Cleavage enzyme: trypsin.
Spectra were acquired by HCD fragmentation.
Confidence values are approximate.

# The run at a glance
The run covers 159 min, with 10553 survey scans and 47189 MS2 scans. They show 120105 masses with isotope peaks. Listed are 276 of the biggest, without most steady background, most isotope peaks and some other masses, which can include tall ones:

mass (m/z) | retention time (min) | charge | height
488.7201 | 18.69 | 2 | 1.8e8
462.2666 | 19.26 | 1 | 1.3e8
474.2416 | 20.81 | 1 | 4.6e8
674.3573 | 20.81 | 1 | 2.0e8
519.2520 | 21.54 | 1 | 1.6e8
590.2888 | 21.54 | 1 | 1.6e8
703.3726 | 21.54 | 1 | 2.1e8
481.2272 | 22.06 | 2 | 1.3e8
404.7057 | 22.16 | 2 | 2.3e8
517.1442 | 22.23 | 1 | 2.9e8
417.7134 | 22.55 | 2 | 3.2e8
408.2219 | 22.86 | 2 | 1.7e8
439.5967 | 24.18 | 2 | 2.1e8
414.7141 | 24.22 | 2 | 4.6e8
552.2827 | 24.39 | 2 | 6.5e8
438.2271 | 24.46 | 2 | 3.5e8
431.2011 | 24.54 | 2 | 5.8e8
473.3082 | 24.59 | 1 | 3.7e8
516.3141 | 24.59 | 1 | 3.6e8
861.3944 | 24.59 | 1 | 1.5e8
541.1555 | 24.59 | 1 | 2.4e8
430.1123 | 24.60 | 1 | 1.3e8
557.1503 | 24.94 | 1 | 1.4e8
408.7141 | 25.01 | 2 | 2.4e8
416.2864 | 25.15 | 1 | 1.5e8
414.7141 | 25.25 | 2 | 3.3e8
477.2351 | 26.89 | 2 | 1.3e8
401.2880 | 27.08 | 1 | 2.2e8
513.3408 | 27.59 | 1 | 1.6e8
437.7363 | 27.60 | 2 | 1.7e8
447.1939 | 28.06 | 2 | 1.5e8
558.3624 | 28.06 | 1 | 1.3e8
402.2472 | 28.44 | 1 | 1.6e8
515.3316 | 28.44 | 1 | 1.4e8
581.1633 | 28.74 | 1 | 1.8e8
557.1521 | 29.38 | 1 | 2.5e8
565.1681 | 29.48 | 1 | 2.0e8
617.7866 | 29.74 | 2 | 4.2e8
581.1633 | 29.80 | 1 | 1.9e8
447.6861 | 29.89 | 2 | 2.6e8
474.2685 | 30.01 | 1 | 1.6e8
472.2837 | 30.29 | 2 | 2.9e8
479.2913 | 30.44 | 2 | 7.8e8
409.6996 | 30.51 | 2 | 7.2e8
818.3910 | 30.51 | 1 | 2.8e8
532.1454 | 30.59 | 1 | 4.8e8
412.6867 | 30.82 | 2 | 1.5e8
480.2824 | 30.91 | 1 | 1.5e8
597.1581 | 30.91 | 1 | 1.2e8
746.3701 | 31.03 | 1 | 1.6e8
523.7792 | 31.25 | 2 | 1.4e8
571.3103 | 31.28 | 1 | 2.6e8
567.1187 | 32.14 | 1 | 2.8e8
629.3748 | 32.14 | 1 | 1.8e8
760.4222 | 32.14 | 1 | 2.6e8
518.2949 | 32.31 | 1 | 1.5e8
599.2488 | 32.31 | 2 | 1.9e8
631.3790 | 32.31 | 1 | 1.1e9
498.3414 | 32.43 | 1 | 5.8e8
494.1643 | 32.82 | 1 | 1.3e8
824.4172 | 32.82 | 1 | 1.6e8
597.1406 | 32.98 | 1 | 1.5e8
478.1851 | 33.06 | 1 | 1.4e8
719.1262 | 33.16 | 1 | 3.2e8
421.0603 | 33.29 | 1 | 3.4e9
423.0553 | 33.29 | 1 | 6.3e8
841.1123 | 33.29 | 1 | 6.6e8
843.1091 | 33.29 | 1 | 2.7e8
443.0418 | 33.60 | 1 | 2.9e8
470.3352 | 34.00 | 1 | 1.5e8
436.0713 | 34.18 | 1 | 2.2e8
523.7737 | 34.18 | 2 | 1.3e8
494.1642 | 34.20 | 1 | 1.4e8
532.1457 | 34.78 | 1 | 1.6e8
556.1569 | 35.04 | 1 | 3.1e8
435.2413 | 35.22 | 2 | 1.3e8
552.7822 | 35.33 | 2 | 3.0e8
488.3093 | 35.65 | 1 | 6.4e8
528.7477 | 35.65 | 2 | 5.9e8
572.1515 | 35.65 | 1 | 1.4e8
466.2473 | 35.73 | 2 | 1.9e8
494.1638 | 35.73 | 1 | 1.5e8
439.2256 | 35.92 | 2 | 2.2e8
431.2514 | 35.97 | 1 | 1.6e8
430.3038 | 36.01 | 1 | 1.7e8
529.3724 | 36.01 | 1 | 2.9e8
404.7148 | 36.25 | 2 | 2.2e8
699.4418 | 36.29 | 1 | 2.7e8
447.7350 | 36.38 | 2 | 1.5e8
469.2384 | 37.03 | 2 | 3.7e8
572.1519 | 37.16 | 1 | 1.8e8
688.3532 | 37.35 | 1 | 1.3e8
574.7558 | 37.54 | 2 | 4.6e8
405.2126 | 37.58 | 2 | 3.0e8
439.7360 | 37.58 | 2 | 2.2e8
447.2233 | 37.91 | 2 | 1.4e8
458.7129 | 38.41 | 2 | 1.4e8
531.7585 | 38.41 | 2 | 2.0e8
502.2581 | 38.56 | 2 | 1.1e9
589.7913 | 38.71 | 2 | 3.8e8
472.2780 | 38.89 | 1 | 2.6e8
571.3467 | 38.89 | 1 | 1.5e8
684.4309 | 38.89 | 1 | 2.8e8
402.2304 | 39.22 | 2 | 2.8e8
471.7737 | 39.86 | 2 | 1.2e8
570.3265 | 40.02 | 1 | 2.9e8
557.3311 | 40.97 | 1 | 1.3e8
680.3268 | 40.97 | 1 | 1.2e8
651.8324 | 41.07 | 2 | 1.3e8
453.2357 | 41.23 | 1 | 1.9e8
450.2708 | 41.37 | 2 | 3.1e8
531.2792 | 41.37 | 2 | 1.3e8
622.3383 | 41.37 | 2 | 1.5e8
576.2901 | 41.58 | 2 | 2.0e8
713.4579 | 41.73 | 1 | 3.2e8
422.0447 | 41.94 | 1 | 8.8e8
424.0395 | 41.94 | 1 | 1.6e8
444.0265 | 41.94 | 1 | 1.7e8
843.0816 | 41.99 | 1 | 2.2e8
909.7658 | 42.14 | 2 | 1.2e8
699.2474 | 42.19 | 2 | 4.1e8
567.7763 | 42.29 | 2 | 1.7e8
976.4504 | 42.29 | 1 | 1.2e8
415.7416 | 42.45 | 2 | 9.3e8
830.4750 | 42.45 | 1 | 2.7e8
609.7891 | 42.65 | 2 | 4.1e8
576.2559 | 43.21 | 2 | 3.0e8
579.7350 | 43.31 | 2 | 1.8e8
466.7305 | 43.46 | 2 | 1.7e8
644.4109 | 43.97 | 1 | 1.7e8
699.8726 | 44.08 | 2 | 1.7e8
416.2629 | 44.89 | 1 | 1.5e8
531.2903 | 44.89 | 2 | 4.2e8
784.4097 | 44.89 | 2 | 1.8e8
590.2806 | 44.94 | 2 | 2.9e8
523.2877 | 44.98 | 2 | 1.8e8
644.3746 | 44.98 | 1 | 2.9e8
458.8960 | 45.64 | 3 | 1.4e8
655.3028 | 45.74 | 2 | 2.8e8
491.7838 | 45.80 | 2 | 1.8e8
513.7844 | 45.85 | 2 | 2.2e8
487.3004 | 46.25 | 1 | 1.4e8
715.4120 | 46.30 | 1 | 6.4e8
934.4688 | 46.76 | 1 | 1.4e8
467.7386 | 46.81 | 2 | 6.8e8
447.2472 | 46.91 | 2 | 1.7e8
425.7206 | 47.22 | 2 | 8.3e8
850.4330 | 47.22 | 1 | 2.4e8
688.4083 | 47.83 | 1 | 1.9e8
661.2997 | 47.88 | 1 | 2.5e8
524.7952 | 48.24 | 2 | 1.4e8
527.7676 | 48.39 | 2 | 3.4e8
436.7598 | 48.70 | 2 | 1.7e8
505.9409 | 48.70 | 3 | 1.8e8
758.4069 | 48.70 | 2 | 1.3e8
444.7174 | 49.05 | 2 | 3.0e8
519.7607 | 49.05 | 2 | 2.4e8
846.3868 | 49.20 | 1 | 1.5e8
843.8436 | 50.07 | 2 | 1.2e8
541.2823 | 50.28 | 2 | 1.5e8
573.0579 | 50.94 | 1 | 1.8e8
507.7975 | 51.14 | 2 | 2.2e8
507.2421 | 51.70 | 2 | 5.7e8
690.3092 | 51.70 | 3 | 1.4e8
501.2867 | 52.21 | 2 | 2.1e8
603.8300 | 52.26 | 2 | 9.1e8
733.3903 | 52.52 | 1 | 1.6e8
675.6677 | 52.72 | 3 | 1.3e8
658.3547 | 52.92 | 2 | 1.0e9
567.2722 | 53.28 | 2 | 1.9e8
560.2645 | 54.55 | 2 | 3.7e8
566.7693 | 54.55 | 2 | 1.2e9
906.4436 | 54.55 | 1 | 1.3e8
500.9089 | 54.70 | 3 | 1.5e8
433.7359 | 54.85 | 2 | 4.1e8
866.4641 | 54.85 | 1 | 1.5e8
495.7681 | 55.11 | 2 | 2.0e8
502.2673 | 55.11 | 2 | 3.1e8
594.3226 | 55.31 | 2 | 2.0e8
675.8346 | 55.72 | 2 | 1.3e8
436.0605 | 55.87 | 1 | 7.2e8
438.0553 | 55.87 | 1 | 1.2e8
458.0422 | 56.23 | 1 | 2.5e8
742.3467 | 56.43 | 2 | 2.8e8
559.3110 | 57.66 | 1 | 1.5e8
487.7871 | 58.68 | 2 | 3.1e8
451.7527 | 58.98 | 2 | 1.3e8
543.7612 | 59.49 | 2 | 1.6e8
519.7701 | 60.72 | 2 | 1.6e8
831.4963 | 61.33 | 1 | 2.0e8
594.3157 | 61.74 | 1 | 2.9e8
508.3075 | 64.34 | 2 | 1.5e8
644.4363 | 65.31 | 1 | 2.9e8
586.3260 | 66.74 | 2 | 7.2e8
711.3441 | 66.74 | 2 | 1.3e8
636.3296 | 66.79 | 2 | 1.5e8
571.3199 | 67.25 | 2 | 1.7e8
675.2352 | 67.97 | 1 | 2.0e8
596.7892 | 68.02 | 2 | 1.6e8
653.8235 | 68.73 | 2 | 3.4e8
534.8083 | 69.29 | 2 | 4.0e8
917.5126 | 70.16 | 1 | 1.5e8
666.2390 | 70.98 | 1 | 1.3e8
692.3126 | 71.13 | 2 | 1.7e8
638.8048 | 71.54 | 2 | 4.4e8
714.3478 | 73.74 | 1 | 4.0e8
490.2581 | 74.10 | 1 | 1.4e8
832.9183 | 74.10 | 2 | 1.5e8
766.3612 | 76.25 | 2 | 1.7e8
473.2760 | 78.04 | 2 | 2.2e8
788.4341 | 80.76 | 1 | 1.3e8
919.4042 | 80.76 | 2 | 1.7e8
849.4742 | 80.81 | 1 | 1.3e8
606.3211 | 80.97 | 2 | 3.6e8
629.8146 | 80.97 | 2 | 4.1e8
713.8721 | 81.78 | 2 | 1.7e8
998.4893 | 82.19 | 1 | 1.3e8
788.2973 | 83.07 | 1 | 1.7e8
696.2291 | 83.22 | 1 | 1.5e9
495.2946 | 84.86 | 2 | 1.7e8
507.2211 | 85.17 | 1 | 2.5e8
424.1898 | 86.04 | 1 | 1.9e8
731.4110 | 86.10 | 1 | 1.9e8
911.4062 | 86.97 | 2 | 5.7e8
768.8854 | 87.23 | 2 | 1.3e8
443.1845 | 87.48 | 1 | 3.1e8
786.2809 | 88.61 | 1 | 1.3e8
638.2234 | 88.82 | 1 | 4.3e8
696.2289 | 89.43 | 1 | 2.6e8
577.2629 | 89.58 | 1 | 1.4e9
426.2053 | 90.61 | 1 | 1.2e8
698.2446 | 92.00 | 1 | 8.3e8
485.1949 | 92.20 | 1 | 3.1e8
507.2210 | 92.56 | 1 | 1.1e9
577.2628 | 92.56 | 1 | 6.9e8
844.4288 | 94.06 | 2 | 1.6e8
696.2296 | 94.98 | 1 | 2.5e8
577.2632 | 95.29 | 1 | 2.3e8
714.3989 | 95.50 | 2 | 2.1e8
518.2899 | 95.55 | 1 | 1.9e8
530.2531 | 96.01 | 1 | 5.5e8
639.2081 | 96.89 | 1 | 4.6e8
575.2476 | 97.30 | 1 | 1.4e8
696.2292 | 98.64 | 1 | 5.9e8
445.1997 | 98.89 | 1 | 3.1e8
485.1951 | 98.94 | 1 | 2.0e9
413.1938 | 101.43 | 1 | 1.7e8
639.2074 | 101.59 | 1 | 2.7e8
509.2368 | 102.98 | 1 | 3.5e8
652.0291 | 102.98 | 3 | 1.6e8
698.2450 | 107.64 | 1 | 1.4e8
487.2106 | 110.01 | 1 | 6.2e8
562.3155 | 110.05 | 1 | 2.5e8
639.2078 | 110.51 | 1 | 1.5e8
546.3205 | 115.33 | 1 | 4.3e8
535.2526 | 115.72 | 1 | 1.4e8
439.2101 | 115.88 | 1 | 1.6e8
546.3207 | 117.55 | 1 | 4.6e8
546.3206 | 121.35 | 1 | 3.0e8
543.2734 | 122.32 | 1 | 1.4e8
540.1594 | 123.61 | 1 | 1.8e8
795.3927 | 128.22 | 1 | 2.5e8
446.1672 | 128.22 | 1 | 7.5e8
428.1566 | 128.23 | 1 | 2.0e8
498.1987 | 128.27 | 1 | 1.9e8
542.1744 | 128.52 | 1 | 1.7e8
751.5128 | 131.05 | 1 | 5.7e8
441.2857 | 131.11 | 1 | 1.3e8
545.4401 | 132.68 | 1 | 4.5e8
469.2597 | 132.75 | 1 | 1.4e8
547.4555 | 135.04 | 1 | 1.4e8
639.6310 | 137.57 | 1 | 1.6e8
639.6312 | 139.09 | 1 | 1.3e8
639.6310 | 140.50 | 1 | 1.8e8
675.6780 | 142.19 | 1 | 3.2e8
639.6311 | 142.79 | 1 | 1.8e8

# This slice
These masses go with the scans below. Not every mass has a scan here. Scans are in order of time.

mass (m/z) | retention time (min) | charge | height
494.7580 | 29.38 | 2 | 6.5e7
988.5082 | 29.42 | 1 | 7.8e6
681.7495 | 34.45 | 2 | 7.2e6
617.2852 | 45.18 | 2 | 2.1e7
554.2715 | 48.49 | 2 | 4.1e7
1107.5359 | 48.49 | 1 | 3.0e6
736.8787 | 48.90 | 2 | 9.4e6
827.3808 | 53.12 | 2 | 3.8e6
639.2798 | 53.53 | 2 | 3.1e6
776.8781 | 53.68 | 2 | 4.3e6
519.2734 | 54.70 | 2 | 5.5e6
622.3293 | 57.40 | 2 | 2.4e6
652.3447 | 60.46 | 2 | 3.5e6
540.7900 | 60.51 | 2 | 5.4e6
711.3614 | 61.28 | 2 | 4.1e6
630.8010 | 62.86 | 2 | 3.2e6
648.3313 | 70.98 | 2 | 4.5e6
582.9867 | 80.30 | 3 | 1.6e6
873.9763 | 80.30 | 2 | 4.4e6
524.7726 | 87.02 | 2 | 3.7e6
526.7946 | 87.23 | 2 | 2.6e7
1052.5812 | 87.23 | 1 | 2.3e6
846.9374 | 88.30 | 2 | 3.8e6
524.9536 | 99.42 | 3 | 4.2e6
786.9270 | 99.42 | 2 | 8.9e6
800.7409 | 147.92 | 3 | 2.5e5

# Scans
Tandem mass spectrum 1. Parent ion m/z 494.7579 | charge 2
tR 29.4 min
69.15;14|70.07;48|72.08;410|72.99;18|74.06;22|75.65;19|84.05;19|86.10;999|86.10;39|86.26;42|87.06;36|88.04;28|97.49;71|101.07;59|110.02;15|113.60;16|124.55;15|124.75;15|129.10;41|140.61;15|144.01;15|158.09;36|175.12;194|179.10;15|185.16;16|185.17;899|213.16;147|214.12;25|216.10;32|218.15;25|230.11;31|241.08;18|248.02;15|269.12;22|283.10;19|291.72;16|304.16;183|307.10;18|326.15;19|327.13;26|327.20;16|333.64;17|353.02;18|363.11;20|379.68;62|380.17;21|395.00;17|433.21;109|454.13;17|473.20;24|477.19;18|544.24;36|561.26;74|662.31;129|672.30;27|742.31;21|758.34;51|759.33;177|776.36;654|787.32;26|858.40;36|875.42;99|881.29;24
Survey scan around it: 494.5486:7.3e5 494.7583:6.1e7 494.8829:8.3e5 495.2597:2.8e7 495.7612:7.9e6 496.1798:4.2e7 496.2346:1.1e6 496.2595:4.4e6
Match: LVNTQEER
Probability: 0.99
Explained peaks: 72.08 immonium V | 74.06 immonium T | 84.05 immonium E-H2O | 86.10 immonium L/I | 87.06 immonium N | 101.07 immonium Q | 158.09 y1-NH3 | 175.12 y1 | 185.17 a2 | 213.16 b2 | 214.12 int VN | 216.10 int NT | 230.11 int TQ | 304.16 y2 | 327.20 b3 | 379.68 y6-H2O^2 | 433.21 y3 | 473.20 int NTQE | 544.24 y4-NH3 | 561.26 y4 | 662.31 y5 | 758.34 y6-H2O | 759.33 y6-NH3 | 776.36 y6 | 858.40 y7-NH3 | 875.42 y7

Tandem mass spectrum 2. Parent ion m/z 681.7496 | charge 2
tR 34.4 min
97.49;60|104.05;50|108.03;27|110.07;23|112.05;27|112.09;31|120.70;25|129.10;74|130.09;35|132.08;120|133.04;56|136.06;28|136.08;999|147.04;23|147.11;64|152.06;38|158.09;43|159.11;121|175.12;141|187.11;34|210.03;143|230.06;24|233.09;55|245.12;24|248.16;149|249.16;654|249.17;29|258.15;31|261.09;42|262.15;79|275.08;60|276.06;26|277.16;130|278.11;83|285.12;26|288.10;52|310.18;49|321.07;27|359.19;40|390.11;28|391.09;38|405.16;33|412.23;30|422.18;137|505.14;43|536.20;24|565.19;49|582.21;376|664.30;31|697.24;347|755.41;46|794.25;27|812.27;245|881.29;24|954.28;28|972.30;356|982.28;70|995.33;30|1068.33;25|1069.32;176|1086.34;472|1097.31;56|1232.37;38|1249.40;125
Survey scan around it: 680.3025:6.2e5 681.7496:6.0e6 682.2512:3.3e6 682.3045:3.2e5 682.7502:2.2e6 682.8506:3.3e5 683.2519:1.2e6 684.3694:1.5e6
Match: IYNC(+57.02)DDC(+57.02)C(+57.02)SR
Probability: 0.99
Explained peaks: 112.09 immonium R-NH3 | 133.04 immonium C(cam) | 136.08 immonium Y | 158.09 y1-NH3 | 175.12 y1 | 245.12 y2-NH3 | 249.16 a2 | 262.15 y2 | 275.08 int NC(+57.02) | 276.06 int C(+57.02)D | 277.16 b2 | 278.11 int YN | 321.07 int C(+57.02)C(+57.02) | 390.11 int NC(+57.02)D | 391.09 int C(+57.02)DD | 405.16 y3-NH3 | 422.18 y3 | 505.14 int NC(+57.02)DD | 565.19 y4-NH3 | 582.21 y4 | 697.24 y5 | 794.25 y6-H2O | 812.27 y6 | 972.30 y7 | 1068.33 y8-H2O | 1069.32 y8-NH3 | 1086.34 y8 | 1232.37 y9-NH3 | 1249.40 y9

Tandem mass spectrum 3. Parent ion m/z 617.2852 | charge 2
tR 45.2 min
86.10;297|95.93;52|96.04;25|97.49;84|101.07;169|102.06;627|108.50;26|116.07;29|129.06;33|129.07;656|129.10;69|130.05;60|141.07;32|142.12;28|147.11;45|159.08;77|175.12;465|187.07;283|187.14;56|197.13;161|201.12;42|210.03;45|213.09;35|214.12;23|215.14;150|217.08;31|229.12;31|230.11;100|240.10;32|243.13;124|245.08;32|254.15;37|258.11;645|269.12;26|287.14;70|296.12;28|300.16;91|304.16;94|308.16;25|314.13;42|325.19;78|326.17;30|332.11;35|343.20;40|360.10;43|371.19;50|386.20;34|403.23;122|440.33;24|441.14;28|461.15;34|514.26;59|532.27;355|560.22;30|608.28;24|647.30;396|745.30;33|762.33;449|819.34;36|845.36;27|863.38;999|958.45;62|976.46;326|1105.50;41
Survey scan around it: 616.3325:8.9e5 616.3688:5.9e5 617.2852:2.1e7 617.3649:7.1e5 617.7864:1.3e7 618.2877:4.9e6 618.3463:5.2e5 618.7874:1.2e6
Match: AGELTDDEVER
Probability: 0.99
Explained peaks: 86.10 immonium L/I | 101.07 a2 | 102.06 immonium E | 129.07 b2 | 159.08 int GE-CO | 175.12 y1 | 187.07 int GE | 187.14 int LT-CO | 197.13 int LT-H2O | 201.12 int EV-CO | 215.14 int LT | 217.08 int TD | 229.12 int EV | 230.11 a3 | 240.10 b3-H2O | 243.13 int EL | 245.08 int DE | 258.11 b3 | 287.14 y2-NH3 | 300.16 int GEL | 304.16 y2 | 332.11 int TDD | 343.20 a4 | 360.10 int DDE | 371.19 b4 | 386.20 y3-NH3 | 403.23 y3 | 461.15 int TDDE | 514.26 y4-H2O | 532.27 y4 | 608.28 precursor-H2O^2 | 647.30 y5 | 745.30 y6-NH3 | 762.33 y6 | 845.36 y7-H2O | 863.38 y7 | 958.45 y8-H2O | 976.46 y8 | 1105.50 y9

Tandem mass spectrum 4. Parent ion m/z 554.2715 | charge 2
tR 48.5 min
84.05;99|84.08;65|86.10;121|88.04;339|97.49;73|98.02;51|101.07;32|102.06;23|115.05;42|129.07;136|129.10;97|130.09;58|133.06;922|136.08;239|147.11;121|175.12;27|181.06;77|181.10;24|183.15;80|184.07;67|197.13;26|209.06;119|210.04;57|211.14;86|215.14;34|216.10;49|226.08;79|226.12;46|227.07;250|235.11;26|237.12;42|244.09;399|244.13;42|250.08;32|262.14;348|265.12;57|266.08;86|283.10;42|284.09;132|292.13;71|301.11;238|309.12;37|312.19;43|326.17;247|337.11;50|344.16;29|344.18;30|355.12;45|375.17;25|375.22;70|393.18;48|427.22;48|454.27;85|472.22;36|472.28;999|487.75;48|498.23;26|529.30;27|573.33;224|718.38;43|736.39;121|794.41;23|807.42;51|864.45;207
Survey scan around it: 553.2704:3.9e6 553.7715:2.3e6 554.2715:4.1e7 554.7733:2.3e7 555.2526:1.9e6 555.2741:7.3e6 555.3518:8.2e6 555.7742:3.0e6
Match: DQGAYTPLDK
Probability: 0.99
Explained peaks: 84.05 immonium Q-NH3 | 84.08 immonium K-NH3 | 86.10 immonium L/I | 88.04 a1 | 101.07 immonium Q | 129.07 int GA | 129.10 y1-H2O | 130.09 y1-NH3 | 136.08 immonium Y | 147.11 y1 | 183.15 int PL-CO | 211.14 int PL | 216.10 a2 | 226.08 b2-H2O | 227.07 b2-NH3 | 235.11 int AY | 237.12 int YT-CO | 244.09 b2 | 244.13 y2-H2O | 262.14 y2 | 265.12 int YT | 283.10 b3-H2O | 284.09 b3-NH3 | 292.13 int GAY | 301.11 b3 | 312.19 int TPL | 326.17 int PLD | 355.12 b4-NH3 | 375.22 y3 | 393.18 int GAYT | 427.22 int TPLD | 454.27 y4-H2O | 472.28 y4 | 487.75 y9-H2O^2 | 573.33 y5 | 718.38 y6-H2O | 736.39 y6 | 807.42 y7 | 864.45 y8

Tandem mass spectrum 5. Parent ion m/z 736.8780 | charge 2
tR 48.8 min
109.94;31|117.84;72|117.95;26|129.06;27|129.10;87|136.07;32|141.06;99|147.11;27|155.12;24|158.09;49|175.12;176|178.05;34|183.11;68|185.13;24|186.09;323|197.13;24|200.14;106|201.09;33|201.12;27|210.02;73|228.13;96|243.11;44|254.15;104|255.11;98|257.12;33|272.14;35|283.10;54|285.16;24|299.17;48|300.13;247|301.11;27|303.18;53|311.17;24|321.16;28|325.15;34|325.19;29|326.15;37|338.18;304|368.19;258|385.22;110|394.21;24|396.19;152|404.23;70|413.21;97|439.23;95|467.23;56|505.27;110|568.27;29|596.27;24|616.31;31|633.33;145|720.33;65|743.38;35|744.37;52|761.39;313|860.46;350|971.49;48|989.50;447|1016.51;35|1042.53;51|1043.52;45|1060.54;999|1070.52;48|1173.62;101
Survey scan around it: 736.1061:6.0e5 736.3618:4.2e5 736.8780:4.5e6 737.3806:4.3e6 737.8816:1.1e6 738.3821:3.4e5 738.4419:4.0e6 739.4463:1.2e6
Match: GGANIAEVQQTTGAR
Probability: 0.99
Explained peaks: 129.06 int GA | 158.09 a3 | 175.12 y1 | 185.13 int IA | 186.09 b3 | 200.14 int NI-CO | 201.09 int AE | 228.13 int NI | 243.11 int GAN | 257.12 int QQ | 272.14 a4 | 283.10 b4-NH3 | 299.17 int ANI | 300.13 b4 | 303.18 y3 | 385.22 a5 | 396.19 b5-NH3 | 404.23 y4 | 413.21 b5 | 467.23 b6-NH3 | 505.27 y5 | 596.27 b7-NH3 | 616.31 y6-NH3 | 633.33 y6 | 743.38 y7-H2O | 744.37 y7-NH3 | 761.39 y7 | 860.46 y8 | 971.49 y9-H2O | 989.50 y9 | 1042.53 y10-H2O | 1043.52 y10-NH3 | 1060.54 y10 | 1173.62 y11

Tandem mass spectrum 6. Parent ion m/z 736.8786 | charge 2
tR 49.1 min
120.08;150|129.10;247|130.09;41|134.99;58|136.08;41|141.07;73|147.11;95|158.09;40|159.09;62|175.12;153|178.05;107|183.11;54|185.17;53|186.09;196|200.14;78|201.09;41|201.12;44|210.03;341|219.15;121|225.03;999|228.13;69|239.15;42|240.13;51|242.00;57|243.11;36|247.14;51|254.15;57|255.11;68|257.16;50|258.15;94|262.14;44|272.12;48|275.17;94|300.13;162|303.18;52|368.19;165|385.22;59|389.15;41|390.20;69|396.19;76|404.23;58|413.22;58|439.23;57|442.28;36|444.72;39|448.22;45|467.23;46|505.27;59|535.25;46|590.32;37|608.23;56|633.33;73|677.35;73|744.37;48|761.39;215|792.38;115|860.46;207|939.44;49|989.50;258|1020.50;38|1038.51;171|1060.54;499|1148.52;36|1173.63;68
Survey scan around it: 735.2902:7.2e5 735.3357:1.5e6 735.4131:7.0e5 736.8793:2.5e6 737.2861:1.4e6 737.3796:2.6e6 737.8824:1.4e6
Same precursor as scan 5 and at about the same time. Recurring here: that scan's y4, y5, y6, y7, y8, y9, y10 and y11.
Match: GGANIAEVQQTTGAR
Probability: 0.99
Explained peaks: 158.09 a3 | 175.12 y1 | 186.09 b3 | 243.11 int GAN | 300.13 b4 | 303.18 y3 | 385.22 a5 | 396.19 b5-NH3 | 404.23 y4 | 413.22 b5 | 467.23 b6-NH3 | 505.27 y5 | 633.33 y6 | 744.37 y7-NH3 | 761.39 y7 | 860.46 y8 | 989.50 y9 | 1060.54 y10 | 1173.63 y11

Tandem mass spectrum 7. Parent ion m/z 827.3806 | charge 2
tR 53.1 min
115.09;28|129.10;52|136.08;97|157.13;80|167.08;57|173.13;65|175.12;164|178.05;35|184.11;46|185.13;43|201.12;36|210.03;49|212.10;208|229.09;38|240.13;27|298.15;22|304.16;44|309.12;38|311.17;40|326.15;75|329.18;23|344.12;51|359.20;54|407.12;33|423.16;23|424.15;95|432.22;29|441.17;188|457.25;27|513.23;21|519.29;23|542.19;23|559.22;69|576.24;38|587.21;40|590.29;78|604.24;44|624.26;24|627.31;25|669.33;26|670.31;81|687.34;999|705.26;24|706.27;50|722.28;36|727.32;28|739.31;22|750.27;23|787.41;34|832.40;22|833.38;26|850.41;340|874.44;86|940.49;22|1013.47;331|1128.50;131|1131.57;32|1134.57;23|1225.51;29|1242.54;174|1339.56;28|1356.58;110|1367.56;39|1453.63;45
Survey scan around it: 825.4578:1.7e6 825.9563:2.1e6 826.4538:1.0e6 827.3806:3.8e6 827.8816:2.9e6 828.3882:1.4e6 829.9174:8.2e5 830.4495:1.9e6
Match: LSPNNDYYPGTQER
Probability: 0.99
Explained peaks: 136.08 immonium Y | 173.13 a2 | 175.12 y1 | 184.11 int PN-CO | 201.12 b2 | 212.10 int PN | 229.09 int NN | 304.16 y2 | 326.15 int PNN | 344.12 int NND | 432.22 y3 | 441.17 int PNND | 513.23 int PGTQE | 590.29 y5 | 604.24 int PNNDY | 624.26 b6-NH3 | 669.33 y6-H2O | 670.31 y6-NH3 | 687.34 y6 | 727.32 y12^2 | 832.40 y7-H2O | 833.38 y7-NH3 | 850.41 y7 | 1013.47 y8 | 1128.50 y9 | 1225.51 y10-NH3 | 1242.54 y10 | 1339.56 y11-NH3 | 1356.58 y11 | 1453.63 y12

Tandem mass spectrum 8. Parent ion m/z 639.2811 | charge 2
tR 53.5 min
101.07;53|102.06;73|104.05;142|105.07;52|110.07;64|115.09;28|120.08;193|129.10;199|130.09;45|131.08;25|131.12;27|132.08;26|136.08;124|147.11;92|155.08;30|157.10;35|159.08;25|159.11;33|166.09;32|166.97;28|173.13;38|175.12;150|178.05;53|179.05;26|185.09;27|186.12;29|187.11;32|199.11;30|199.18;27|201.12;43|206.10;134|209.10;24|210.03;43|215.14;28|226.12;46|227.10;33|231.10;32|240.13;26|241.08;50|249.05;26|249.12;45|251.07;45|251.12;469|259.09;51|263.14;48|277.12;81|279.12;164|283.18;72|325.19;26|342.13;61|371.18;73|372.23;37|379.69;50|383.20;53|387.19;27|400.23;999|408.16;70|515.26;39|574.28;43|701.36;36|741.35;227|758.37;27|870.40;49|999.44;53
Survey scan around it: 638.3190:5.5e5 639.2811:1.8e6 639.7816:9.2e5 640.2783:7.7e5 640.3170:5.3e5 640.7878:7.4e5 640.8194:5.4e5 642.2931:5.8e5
Match: MFEEPEDPGAR
Probability: 0.99
Explained peaks: 102.06 immonium E | 104.05 immonium M | 120.08 immonium F | 155.08 int PG | 175.12 y1 | 199.11 int EP-CO | 226.12 int PGA | 227.10 int EP | 231.10 int EE-CO | 241.08 int EE-H2O | 249.12 int FE-CO | 251.12 a2 | 259.09 int EE | 277.12 int FE | 279.12 b2 | 342.13 int PED | 371.18 y7^2 | 383.20 y4-NH3 | 400.23 y4 | 408.16 b3 | 515.26 y5 | 741.35 y7 | 870.40 y8 | 999.44 y9

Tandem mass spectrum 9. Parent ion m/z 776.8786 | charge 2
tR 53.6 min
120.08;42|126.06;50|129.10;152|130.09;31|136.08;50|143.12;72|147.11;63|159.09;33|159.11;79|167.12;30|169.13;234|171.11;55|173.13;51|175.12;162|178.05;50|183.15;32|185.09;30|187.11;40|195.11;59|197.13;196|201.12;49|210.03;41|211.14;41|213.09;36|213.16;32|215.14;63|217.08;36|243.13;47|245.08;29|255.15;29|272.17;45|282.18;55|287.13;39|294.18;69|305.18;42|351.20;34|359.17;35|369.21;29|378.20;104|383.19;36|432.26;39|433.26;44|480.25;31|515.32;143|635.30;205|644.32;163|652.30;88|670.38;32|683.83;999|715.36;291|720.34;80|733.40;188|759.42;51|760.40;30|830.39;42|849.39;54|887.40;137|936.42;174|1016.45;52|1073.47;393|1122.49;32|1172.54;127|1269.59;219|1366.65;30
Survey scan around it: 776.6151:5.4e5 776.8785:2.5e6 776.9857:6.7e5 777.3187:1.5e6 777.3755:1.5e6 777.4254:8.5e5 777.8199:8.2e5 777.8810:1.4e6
Match: SVPPVGEGDAPMGPSR
Probability: 0.95
Explained peaks: 159.11 a2 | 167.12 int PP-CO | 169.13 int VP-CO | 175.12 y1 | 185.09 int PS | 187.11 b2 | 195.11 int PP | 197.13 int VP | 294.18 int VPP | 351.20 int PPVG | 383.19 int PVGE | 480.25 int PPVGE | 635.30 y13^2 | 644.32 y6 | 683.83 y14^2 | 715.36 y7 | 830.39 y8 | 887.40 y9 | 1016.45 y10 | 1073.47 y11 | 1172.54 y12 | 1269.59 y13 | 1366.65 y14

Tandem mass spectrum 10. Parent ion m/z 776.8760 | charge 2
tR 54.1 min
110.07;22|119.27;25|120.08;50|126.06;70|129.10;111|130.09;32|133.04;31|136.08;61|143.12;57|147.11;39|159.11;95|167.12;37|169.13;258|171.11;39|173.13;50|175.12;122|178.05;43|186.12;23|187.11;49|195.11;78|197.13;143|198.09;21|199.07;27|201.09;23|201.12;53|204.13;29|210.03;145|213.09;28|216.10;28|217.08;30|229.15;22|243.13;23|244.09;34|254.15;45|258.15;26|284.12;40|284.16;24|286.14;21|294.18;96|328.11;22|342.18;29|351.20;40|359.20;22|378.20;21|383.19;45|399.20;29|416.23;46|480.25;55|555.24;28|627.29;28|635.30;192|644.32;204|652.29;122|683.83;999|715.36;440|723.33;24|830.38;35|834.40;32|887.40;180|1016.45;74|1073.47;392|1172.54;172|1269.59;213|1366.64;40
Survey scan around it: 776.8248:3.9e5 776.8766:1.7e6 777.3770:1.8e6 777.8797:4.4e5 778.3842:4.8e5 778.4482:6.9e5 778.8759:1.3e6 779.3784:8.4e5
Same precursor as scan 9. Shared peaks include scan 9's y9, y10, y11, y12, y13, y13^2, y14 and y14^2.
Match: SVPPVGEGDAPMGPSR
Probability: 0.99
Explained peaks: 159.11 a2 | 167.12 int PP-CO | 169.13 int VP-CO | 175.12 y1 | 187.11 b2 | 195.11 int PP | 197.13 int VP | 244.09 int GEG | 254.15 int PVG | 284.12 int DAP | 284.16 b3 | 286.14 int VGE | 294.18 int VPP | 342.18 y3-NH3 | 351.20 int PPVG | 359.20 y3 | 383.19 int PVGE | 399.20 y4-NH3 | 416.23 y4 | 480.25 int PPVGE | 555.24 int PVGEGD | 627.29 y6-NH3 | 635.30 y13^2 | 644.32 y6 | 683.83 y14^2 | 715.36 y7 | 830.38 y8 | 887.40 y9 | 1016.45 y10 | 1073.47 y11 | 1172.54 y12 | 1269.59 y13 | 1366.64 y14

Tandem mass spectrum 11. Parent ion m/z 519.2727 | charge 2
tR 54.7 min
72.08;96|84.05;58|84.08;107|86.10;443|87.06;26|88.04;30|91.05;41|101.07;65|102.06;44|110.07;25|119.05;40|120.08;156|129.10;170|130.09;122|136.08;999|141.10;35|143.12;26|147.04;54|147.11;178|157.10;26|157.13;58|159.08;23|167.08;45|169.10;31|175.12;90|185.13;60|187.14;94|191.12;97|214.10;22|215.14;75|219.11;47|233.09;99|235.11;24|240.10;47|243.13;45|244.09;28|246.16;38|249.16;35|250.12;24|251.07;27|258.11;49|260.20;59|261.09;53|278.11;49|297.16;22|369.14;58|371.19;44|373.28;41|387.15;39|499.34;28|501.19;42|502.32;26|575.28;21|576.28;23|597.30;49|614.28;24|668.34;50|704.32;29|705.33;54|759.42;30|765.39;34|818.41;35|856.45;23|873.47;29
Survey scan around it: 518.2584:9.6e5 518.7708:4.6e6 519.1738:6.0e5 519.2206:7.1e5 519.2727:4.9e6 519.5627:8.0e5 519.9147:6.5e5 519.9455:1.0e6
Match: YNEQELIK at M+1
Probability: 0.99
Explained peaks: 84.05 immonium E-H2O | 84.08 immonium K-NH3 | 86.10 immonium L/I | 87.06 immonium N | 101.07 immonium Q | 102.06 immonium E | 129.10 y1-H2O | 130.09 y1-NH3 | 136.08 immonium Y | 147.11 y1 | 215.14 int EL-CO | 240.10 int EQ-H2O | 243.13 int EL | 244.09 int NE | 250.12 a2 | 258.11 int EQ | 260.20 y2 | 261.09 b2-NH3 | 278.11 b2 | 369.14 int EQE-H2O | 371.19 int QEL | 373.28 y3 | 387.15 int EQE | 501.19 int NEQE | 502.32 y4 | 759.42 y6 | 856.45 y7-NH3 | 873.47 y7

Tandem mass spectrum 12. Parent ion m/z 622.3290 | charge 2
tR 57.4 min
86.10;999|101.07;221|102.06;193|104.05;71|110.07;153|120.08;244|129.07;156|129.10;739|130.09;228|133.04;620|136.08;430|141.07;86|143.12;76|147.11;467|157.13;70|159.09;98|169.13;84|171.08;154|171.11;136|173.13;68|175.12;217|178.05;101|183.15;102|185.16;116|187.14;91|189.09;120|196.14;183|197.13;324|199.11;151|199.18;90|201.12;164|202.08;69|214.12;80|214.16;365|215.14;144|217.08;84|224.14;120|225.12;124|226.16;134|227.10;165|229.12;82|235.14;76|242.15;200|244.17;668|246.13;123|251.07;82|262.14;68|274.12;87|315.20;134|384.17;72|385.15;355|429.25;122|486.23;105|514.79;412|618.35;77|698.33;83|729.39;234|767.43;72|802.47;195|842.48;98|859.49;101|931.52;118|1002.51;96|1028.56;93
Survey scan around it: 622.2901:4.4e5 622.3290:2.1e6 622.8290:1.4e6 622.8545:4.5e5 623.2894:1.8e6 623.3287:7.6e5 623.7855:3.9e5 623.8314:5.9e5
Match: QLC(+57.02)LSNVNAPK
Probability: 0.99
Explained peaks: 86.10 immonium L/I | 101.07 a1 | 129.10 y1-H2O | 130.09 y1-NH3 | 133.04 immonium C(cam) | 147.11 y1 | 214.16 a2 | 224.14 b2-H2O | 225.12 b2-NH3 | 226.16 y2-H2O | 242.15 b2 | 244.17 y2 | 315.20 y3 | 384.17 b3-H2O | 385.15 b3-NH3 | 429.25 y4 | 698.33 b6-H2O | 729.39 y7 | 842.48 y8 | 1002.51 y9

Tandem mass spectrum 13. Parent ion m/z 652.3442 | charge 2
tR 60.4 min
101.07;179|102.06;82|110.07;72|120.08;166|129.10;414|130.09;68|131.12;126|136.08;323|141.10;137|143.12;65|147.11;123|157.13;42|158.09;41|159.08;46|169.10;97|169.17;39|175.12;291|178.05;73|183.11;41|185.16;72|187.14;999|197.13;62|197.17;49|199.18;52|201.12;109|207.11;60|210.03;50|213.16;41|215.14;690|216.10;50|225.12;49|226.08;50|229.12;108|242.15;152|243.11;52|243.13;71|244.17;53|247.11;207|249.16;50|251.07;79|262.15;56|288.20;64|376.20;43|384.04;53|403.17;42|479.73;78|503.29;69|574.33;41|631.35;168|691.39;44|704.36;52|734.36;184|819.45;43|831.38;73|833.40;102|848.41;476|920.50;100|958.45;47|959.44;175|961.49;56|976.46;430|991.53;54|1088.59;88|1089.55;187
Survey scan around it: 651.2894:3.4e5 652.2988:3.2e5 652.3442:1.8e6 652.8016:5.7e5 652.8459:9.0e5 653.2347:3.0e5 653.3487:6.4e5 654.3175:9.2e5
Match: TLIQNCGANTIR
Probability: 0.99
Explained peaks: 101.07 immonium Q | 158.09 y1-NH3 | 175.12 y1 | 187.14 a2 | 197.13 b2-H2O | 215.14 b2 | 216.10 int NT | 242.15 int IQ | 243.11 int QN | 288.20 y2 | 479.73 y9-H2O^2 | 503.29 y4 | 574.33 y5 | 631.35 y6 | 734.36 y7 | 831.38 y8-NH3 | 848.41 y8 | 958.45 y9-H2O | 959.44 y9-NH3 | 976.46 y9 | 1089.55 y10

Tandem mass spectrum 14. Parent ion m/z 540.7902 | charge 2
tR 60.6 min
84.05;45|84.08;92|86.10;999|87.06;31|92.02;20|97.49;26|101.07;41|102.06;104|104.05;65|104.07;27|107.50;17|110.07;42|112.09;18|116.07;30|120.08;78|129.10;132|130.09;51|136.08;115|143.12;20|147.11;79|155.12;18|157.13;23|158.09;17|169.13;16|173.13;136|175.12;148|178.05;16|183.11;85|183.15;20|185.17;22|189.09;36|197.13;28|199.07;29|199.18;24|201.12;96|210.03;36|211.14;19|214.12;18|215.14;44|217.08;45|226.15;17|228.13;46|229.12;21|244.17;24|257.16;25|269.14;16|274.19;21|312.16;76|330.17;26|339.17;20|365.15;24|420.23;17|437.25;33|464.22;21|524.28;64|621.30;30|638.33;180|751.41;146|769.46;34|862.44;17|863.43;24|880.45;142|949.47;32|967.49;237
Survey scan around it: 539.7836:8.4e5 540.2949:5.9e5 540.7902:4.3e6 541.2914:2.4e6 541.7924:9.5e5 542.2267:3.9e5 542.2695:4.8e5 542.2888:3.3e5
Match: ISELNSYVR
Probability: 0.99
Explained peaks: 84.05 immonium E-H2O | 86.10 immonium L/I | 87.06 immonium N | 102.06 immonium E | 112.09 immonium R-NH3 | 136.08 immonium Y | 158.09 y1-NH3 | 173.13 a2 | 175.12 y1 | 183.11 b2-H2O | 189.09 int SE-CO | 199.07 int SE-H2O | 201.12 b2 | 217.08 int SE | 228.13 int LN | 257.16 y2-NH3 | 274.19 y2 | 312.16 b3-H2O | 330.17 b3 | 365.15 int NSY | 420.23 y3-NH3 | 437.25 y3 | 464.22 int NSYV | 524.28 y4 | 621.30 y5-NH3 | 638.33 y5 | 751.41 y6 | 862.44 y7-H2O | 863.43 y7-NH3 | 880.45 y7 | 949.47 y8-H2O | 967.49 y8

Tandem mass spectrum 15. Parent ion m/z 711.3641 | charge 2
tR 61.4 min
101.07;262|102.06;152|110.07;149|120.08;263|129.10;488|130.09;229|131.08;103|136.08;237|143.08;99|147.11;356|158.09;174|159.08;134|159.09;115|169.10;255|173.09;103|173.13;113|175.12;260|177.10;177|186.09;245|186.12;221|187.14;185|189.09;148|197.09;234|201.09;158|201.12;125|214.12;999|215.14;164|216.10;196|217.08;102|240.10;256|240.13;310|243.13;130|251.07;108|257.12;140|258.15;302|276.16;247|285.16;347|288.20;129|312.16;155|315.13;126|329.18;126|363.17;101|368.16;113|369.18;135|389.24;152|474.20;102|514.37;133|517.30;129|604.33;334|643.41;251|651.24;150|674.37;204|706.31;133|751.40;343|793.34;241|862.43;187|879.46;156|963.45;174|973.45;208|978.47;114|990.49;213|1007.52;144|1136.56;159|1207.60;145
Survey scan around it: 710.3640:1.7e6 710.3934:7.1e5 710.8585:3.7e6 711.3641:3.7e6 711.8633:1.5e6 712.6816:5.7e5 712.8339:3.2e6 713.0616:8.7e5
Match: VNAEQQFSQIEK at M+1
Probability: 0.99
Explained peaks: 101.07 immonium Q | 102.06 immonium E | 120.08 immonium F | 129.10 y1-H2O | 130.09 y1-NH3 | 147.11 y1 | 158.09 int NA-CO | 173.09 int AE-CO | 186.09 int NA | 186.12 a2 | 197.09 b2-NH3 | 201.09 int AE | 214.12 b2 | 215.14 int IE-CO | 216.10 int SQ | 243.13 int IE | 257.12 int QQ | 258.15 y2-H2O | 276.16 y2 | 285.16 b3 | 315.13 int NAE | 329.18 int SQI | 363.17 int QFS | 389.24 y3 | 517.30 y4 | 604.33 y5 | 751.40 y6 | 862.43 y7-NH3 | 879.46 y7 | 990.49 y8-NH3 | 1007.52 y8 | 1136.56 y9 | 1207.60 y10

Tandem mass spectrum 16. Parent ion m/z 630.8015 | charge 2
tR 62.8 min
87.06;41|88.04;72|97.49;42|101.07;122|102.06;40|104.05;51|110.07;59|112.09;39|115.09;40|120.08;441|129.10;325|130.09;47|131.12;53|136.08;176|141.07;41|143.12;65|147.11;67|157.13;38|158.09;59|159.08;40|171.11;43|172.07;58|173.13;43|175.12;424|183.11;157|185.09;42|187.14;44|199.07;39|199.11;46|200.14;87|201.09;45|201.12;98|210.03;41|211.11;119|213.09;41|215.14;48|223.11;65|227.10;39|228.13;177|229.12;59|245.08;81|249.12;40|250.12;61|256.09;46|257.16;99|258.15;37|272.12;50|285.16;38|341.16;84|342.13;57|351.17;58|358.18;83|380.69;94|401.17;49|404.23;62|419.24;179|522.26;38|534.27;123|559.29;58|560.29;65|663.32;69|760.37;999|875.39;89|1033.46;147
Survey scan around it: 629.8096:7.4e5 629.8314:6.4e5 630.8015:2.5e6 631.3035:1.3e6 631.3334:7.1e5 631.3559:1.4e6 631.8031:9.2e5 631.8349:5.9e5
Match: LNGTDPEDMIR
Probability: 0.99
Explained peaks: 87.06 immonium N | 88.04 immonium D | 102.06 immonium E | 104.05 immonium M | 112.09 immonium R-NH3 | 141.07 int GT-H2O | 158.09 y1-NH3 | 159.08 int GT | 172.07 int NG | 175.12 y1 | 185.09 int DP-CO | 199.11 int PE-CO | 200.14 a2 | 211.11 b2-NH3 | 213.09 int DP | 227.10 int PE | 228.13 b2 | 245.08 int ED | 257.16 a3 | 285.16 b3 | 342.13 int DPE | 380.69 y6^2 | 419.24 y3 | 534.27 y4 | 663.32 y5 | 760.37 y6 | 875.39 y7 | 1033.46 y9

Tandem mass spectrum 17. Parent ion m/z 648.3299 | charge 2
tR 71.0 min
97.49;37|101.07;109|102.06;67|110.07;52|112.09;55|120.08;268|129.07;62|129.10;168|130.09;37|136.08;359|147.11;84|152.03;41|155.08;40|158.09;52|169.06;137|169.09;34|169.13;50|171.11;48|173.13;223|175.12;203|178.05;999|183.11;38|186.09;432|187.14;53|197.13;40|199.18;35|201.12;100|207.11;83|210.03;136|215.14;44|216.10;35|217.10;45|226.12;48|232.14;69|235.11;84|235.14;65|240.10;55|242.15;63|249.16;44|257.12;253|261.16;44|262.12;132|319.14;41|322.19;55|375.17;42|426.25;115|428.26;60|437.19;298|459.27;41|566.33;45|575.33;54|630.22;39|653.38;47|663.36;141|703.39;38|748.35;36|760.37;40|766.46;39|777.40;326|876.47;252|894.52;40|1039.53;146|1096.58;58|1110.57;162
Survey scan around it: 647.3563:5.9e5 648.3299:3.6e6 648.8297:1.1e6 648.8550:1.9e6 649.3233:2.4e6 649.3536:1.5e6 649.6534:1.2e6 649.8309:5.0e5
Match: GQAYVNGFNLGR
Probability: 0.99
Explained peaks: 101.07 immonium Q | 112.09 immonium R-NH3 | 120.08 immonium F | 136.08 immonium Y | 158.09 a2 | 169.06 b2-NH3 | 171.11 int LG | 175.12 y1 | 186.09 b2 | 207.11 int AY-CO | 232.14 y2 | 235.11 int AY | 240.10 b3-NH3 | 257.12 b3 | 262.12 int FN | 319.14 int NGF | 459.27 y4 | 663.36 y6 | 760.37 y7-NH3 | 777.40 y7 | 876.47 y8 | 1039.53 y9 | 1110.57 y10

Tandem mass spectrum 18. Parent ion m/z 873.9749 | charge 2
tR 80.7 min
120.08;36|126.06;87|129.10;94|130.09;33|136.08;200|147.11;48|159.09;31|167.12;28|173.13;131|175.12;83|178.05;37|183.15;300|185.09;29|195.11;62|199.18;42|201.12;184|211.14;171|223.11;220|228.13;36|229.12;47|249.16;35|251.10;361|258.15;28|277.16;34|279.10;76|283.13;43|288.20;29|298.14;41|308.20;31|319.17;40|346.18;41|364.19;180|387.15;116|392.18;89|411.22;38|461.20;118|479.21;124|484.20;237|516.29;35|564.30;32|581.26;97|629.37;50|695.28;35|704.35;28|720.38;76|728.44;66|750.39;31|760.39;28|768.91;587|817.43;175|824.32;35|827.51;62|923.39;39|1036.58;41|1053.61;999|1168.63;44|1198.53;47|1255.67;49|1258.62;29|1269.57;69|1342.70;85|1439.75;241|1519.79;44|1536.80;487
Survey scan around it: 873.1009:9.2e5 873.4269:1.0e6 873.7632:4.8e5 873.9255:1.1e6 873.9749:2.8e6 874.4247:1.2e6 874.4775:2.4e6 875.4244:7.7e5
Match: LPPPSSDPEVVLNLNR
Probability: 0.99
Explained peaks: 167.12 int PP-CO | 175.12 y1 | 183.15 a2 | 185.09 int PS | 195.11 int PP | 201.12 int EV-CO | 211.14 b2 | 228.13 int LN | 229.12 int EV | 308.20 b3 | 387.15 int PSSD | 484.20 int PPSSD | 516.29 y4 | 581.26 int PPPSSD | 629.37 y5 | 720.38 y13^2 | 728.44 y6 | 760.39 y14-NH3^2 | 768.91 y14^2 | 817.43 y15^2 | 827.51 y7 | 1036.58 y9-NH3 | 1053.61 y9 | 1168.63 y10 | 1255.67 y11 | 1342.70 y12 | 1439.75 y13 | 1519.79 y14-NH3 | 1536.80 y14

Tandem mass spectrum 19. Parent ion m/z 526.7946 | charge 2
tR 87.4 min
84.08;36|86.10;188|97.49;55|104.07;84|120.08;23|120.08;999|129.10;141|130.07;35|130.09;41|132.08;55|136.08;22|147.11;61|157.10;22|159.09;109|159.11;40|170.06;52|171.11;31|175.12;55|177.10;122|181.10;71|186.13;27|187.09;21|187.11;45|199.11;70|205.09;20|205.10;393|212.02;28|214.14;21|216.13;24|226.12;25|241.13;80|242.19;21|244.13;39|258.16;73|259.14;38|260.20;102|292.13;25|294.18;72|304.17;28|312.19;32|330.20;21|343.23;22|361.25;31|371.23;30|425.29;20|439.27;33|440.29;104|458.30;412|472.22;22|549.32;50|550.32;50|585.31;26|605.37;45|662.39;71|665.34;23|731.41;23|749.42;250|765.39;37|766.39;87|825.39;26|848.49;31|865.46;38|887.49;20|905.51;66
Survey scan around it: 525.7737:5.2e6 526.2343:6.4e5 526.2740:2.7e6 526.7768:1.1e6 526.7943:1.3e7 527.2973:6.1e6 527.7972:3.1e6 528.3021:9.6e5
Match: FGVSGFPTIK
Probability: 0.99
Explained peaks: 84.08 immonium K-NH3 | 86.10 immonium L/I | 120.08 immonium F | 129.10 y1-H2O | 130.09 y1-NH3 | 147.11 y1 | 157.10 int GV | 159.11 int VS-CO | 171.11 int PT-CO | 177.10 a2 | 181.10 int PT-H2O | 187.09 b2-H2O | 187.11 int VS | 199.11 int PT | 205.10 b2 | 226.12 int GVS-H2O | 242.19 y2-H2O | 244.13 int GVS | 260.20 y2 | 292.13 int SGF | 294.18 y5-H2O^2 | 304.17 b3 | 312.19 int PTI | 343.23 y3-H2O | 361.25 y3 | 440.29 y4-H2O | 458.30 y4 | 605.37 y5 | 662.39 y6 | 731.41 y7-H2O | 749.42 y7 | 848.49 y8 | 887.49 y9-H2O | 905.51 y9

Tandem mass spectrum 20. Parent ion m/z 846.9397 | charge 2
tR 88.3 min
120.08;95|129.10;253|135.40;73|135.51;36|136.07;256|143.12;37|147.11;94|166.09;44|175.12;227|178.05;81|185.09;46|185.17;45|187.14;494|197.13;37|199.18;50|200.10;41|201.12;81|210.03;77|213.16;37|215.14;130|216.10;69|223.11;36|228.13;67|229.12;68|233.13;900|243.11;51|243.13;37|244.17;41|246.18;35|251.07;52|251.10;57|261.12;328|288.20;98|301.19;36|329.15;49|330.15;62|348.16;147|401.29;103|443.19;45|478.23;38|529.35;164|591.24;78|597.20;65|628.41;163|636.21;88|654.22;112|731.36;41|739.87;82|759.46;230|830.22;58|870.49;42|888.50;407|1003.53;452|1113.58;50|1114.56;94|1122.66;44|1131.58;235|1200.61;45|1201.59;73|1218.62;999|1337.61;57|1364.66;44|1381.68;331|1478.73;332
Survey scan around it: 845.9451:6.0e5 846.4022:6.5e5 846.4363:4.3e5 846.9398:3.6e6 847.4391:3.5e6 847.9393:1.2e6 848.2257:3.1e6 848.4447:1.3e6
Match: TLPYSQDEMVQIIR
Probability: 0.99
Explained peaks: 136.07 immonium Y | 175.12 y1 | 187.14 a2 | 197.13 b2-H2O | 215.14 b2 | 216.10 int SQ | 223.11 int YS-CO | 228.13 int VQ | 233.13 int PY-CO | 251.10 int YS | 261.12 int PY | 288.20 y2 | 330.15 int PYS-H2O | 348.16 int PYS | 401.29 y3 | 529.35 y4 | 591.24 int PYSQD | 628.41 y5 | 731.36 y12-NH3^2 | 739.87 y12^2 | 759.46 y6 | 870.49 y7-H2O | 888.50 y7 | 1003.53 y8 | 1113.58 y9-H2O | 1114.56 y9-NH3 | 1131.58 y9 | 1200.61 y10-H2O | 1201.59 y10-NH3 | 1218.62 y10 | 1364.66 y11-NH3 | 1381.68 y11 | 1478.73 y12

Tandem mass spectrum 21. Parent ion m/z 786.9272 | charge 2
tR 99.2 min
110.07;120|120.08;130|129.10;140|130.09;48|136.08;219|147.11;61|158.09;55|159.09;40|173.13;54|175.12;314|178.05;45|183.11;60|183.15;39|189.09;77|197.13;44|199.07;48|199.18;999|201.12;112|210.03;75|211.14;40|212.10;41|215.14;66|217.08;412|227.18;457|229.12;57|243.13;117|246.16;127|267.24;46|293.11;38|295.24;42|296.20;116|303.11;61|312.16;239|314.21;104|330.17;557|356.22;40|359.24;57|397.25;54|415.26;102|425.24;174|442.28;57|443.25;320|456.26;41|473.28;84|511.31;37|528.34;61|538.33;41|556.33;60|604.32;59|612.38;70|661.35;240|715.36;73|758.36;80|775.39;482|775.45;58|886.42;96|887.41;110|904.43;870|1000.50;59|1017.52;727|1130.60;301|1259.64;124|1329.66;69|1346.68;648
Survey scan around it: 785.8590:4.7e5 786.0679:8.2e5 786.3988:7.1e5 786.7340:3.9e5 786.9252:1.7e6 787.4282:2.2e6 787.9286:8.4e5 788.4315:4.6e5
Match: IISELIENGMNIAR
Probability: 0.99
Explained peaks: 158.09 y1-NH3 | 173.13 int IS-CO | 175.12 y1 | 183.11 int IS-H2O | 189.09 int SE-CO | 199.07 int SE-H2O | 199.18 a2 | 201.12 int IS | 215.14 int EL-CO | 217.08 int SE | 227.18 b2 | 243.13 int EL | 246.16 y2 | 296.20 b3-H2O | 303.11 int NGM | 312.16 int ISE-H2O | 314.21 b3 | 330.17 int ISE | 356.22 int ELI | 359.24 y3 | 415.26 a4 | 425.24 b4-H2O | 443.25 b4 | 456.26 y4-NH3 | 473.28 y4 | 528.34 a5 | 538.33 b5-H2O | 556.33 b5 | 604.32 y5 | 661.35 y6 | 758.36 y7-NH3 | 775.39 y7 | 886.42 y8-H2O | 887.41 y8-NH3 | 904.43 y8 | 1000.50 y9-NH3 | 1017.52 y9 | 1130.60 y10 | 1259.64 y11 | 1329.66 y12-NH3 | 1346.68 y12

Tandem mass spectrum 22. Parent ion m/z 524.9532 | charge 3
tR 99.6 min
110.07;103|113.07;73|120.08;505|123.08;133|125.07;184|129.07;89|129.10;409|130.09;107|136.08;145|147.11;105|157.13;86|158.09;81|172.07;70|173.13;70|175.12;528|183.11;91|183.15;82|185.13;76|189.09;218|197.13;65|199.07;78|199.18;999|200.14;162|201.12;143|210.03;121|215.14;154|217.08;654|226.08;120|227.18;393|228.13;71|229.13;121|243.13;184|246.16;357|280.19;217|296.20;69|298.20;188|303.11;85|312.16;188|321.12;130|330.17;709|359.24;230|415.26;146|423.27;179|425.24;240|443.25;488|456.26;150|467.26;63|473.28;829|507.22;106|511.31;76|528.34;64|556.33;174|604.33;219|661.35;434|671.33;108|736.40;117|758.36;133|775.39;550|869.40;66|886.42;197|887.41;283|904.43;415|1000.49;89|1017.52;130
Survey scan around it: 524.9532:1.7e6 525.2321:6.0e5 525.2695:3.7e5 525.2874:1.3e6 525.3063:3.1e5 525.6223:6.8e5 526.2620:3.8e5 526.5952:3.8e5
Same neutral mass as scan 21, at another charge and at about the same time. Recurring here: scan 21's y2, y3, y4, y5, y6, y7, y8 and y9.
Match: IISELIENGMNIAR
Probability: 0.99
Explained peaks: 157.13 int IA-CO | 158.09 y1-NH3 | 172.07 int NG | 173.13 int IS-CO | 175.12 y1 | 183.11 int IS-H2O | 185.13 int IA | 189.09 int SE-CO | 199.07 int SE-H2O | 199.18 a2 | 200.14 int NI-CO | 201.12 int IS | 215.14 int EL-CO | 217.08 int SE | 227.18 b2 | 228.13 int NI | 229.13 y2-NH3 | 243.13 int EL | 246.16 y2 | 296.20 b3-H2O | 303.11 int NGM | 312.16 int ISE-H2O | 330.17 int ISE | 359.24 y3 | 415.26 a4 | 425.24 b4-H2O | 443.25 b4 | 456.26 y4-NH3 | 473.28 y4 | 528.34 a5 | 556.33 b5 | 604.33 y5 | 661.35 y6 | 758.36 y7-NH3 | 775.39 y7 | 886.42 y8-H2O | 887.41 y8-NH3 | 904.43 y8 | 1000.49 y9-NH3 | 1017.52 y9

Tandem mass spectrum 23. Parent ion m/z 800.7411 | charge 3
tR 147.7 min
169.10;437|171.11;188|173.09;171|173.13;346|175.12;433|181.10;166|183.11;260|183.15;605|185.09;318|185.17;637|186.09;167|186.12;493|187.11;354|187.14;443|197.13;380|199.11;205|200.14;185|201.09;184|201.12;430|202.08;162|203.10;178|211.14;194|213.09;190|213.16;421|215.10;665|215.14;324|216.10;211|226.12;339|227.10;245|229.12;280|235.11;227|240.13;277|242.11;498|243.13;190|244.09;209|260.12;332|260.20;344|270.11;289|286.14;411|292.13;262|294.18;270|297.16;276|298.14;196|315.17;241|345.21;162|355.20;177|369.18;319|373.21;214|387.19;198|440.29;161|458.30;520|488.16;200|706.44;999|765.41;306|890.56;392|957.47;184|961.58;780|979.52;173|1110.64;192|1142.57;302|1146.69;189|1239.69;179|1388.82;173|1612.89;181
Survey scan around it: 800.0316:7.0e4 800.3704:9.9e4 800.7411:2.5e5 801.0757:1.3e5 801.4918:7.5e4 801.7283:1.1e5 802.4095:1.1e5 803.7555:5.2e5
Match: VDATVESDLAQKYDVSGYPTLK at M+1
Probability: 0.90
Explained peaks: 187.11 a2 | 215.10 b2 | 260.20 y2 | 286.14 b3 | 369.18 b4-H2O | 387.19 b4 | 440.29 y4-H2O | 458.30 y4 | 765.41 y7 | 957.47 y17^2 | 1142.57 y10

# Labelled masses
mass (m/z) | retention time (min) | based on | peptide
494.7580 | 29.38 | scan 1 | LVNTQEER
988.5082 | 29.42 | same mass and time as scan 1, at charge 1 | LVNTQEER
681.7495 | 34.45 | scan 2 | IYNC(+57.02)DDC(+57.02)C(+57.02)SR
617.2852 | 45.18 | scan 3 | AGELTDDEVER
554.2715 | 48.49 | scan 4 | DQGAYTPLDK
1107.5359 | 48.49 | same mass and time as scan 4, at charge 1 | DQGAYTPLDK
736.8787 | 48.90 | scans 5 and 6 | GGANIAEVQQTTGAR
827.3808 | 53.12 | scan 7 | LSPNNDYYPGTQER
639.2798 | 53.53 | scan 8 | MFEEPEDPGAR
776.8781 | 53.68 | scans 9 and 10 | SVPPVGEGDAPMGPSR
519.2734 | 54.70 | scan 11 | YNEQELIK at M+1
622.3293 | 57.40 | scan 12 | QLC(+57.02)LSNVNAPK
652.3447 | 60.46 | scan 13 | TLIQNCGANTIR
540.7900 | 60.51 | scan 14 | ISELNSYVR
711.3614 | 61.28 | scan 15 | VNAEQQFSQIEK at M+1
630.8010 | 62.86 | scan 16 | LNGTDPEDMIR
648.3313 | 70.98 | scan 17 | GQAYVNGFNLGR
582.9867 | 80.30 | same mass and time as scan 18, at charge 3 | LPPPSSDPEVVLNLNR
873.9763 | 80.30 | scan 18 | LPPPSSDPEVVLNLNR
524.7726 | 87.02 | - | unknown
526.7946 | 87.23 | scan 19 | FGVSGFPTIK
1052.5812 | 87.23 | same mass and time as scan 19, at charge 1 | FGVSGFPTIK
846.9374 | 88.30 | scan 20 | TLPYSQDEMVQIIR
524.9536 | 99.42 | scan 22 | IISELIENGMNIAR
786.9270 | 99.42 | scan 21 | IISELIENGMNIAR
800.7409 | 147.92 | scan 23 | VDATVESDLAQKYDVSGYPTLK at M+1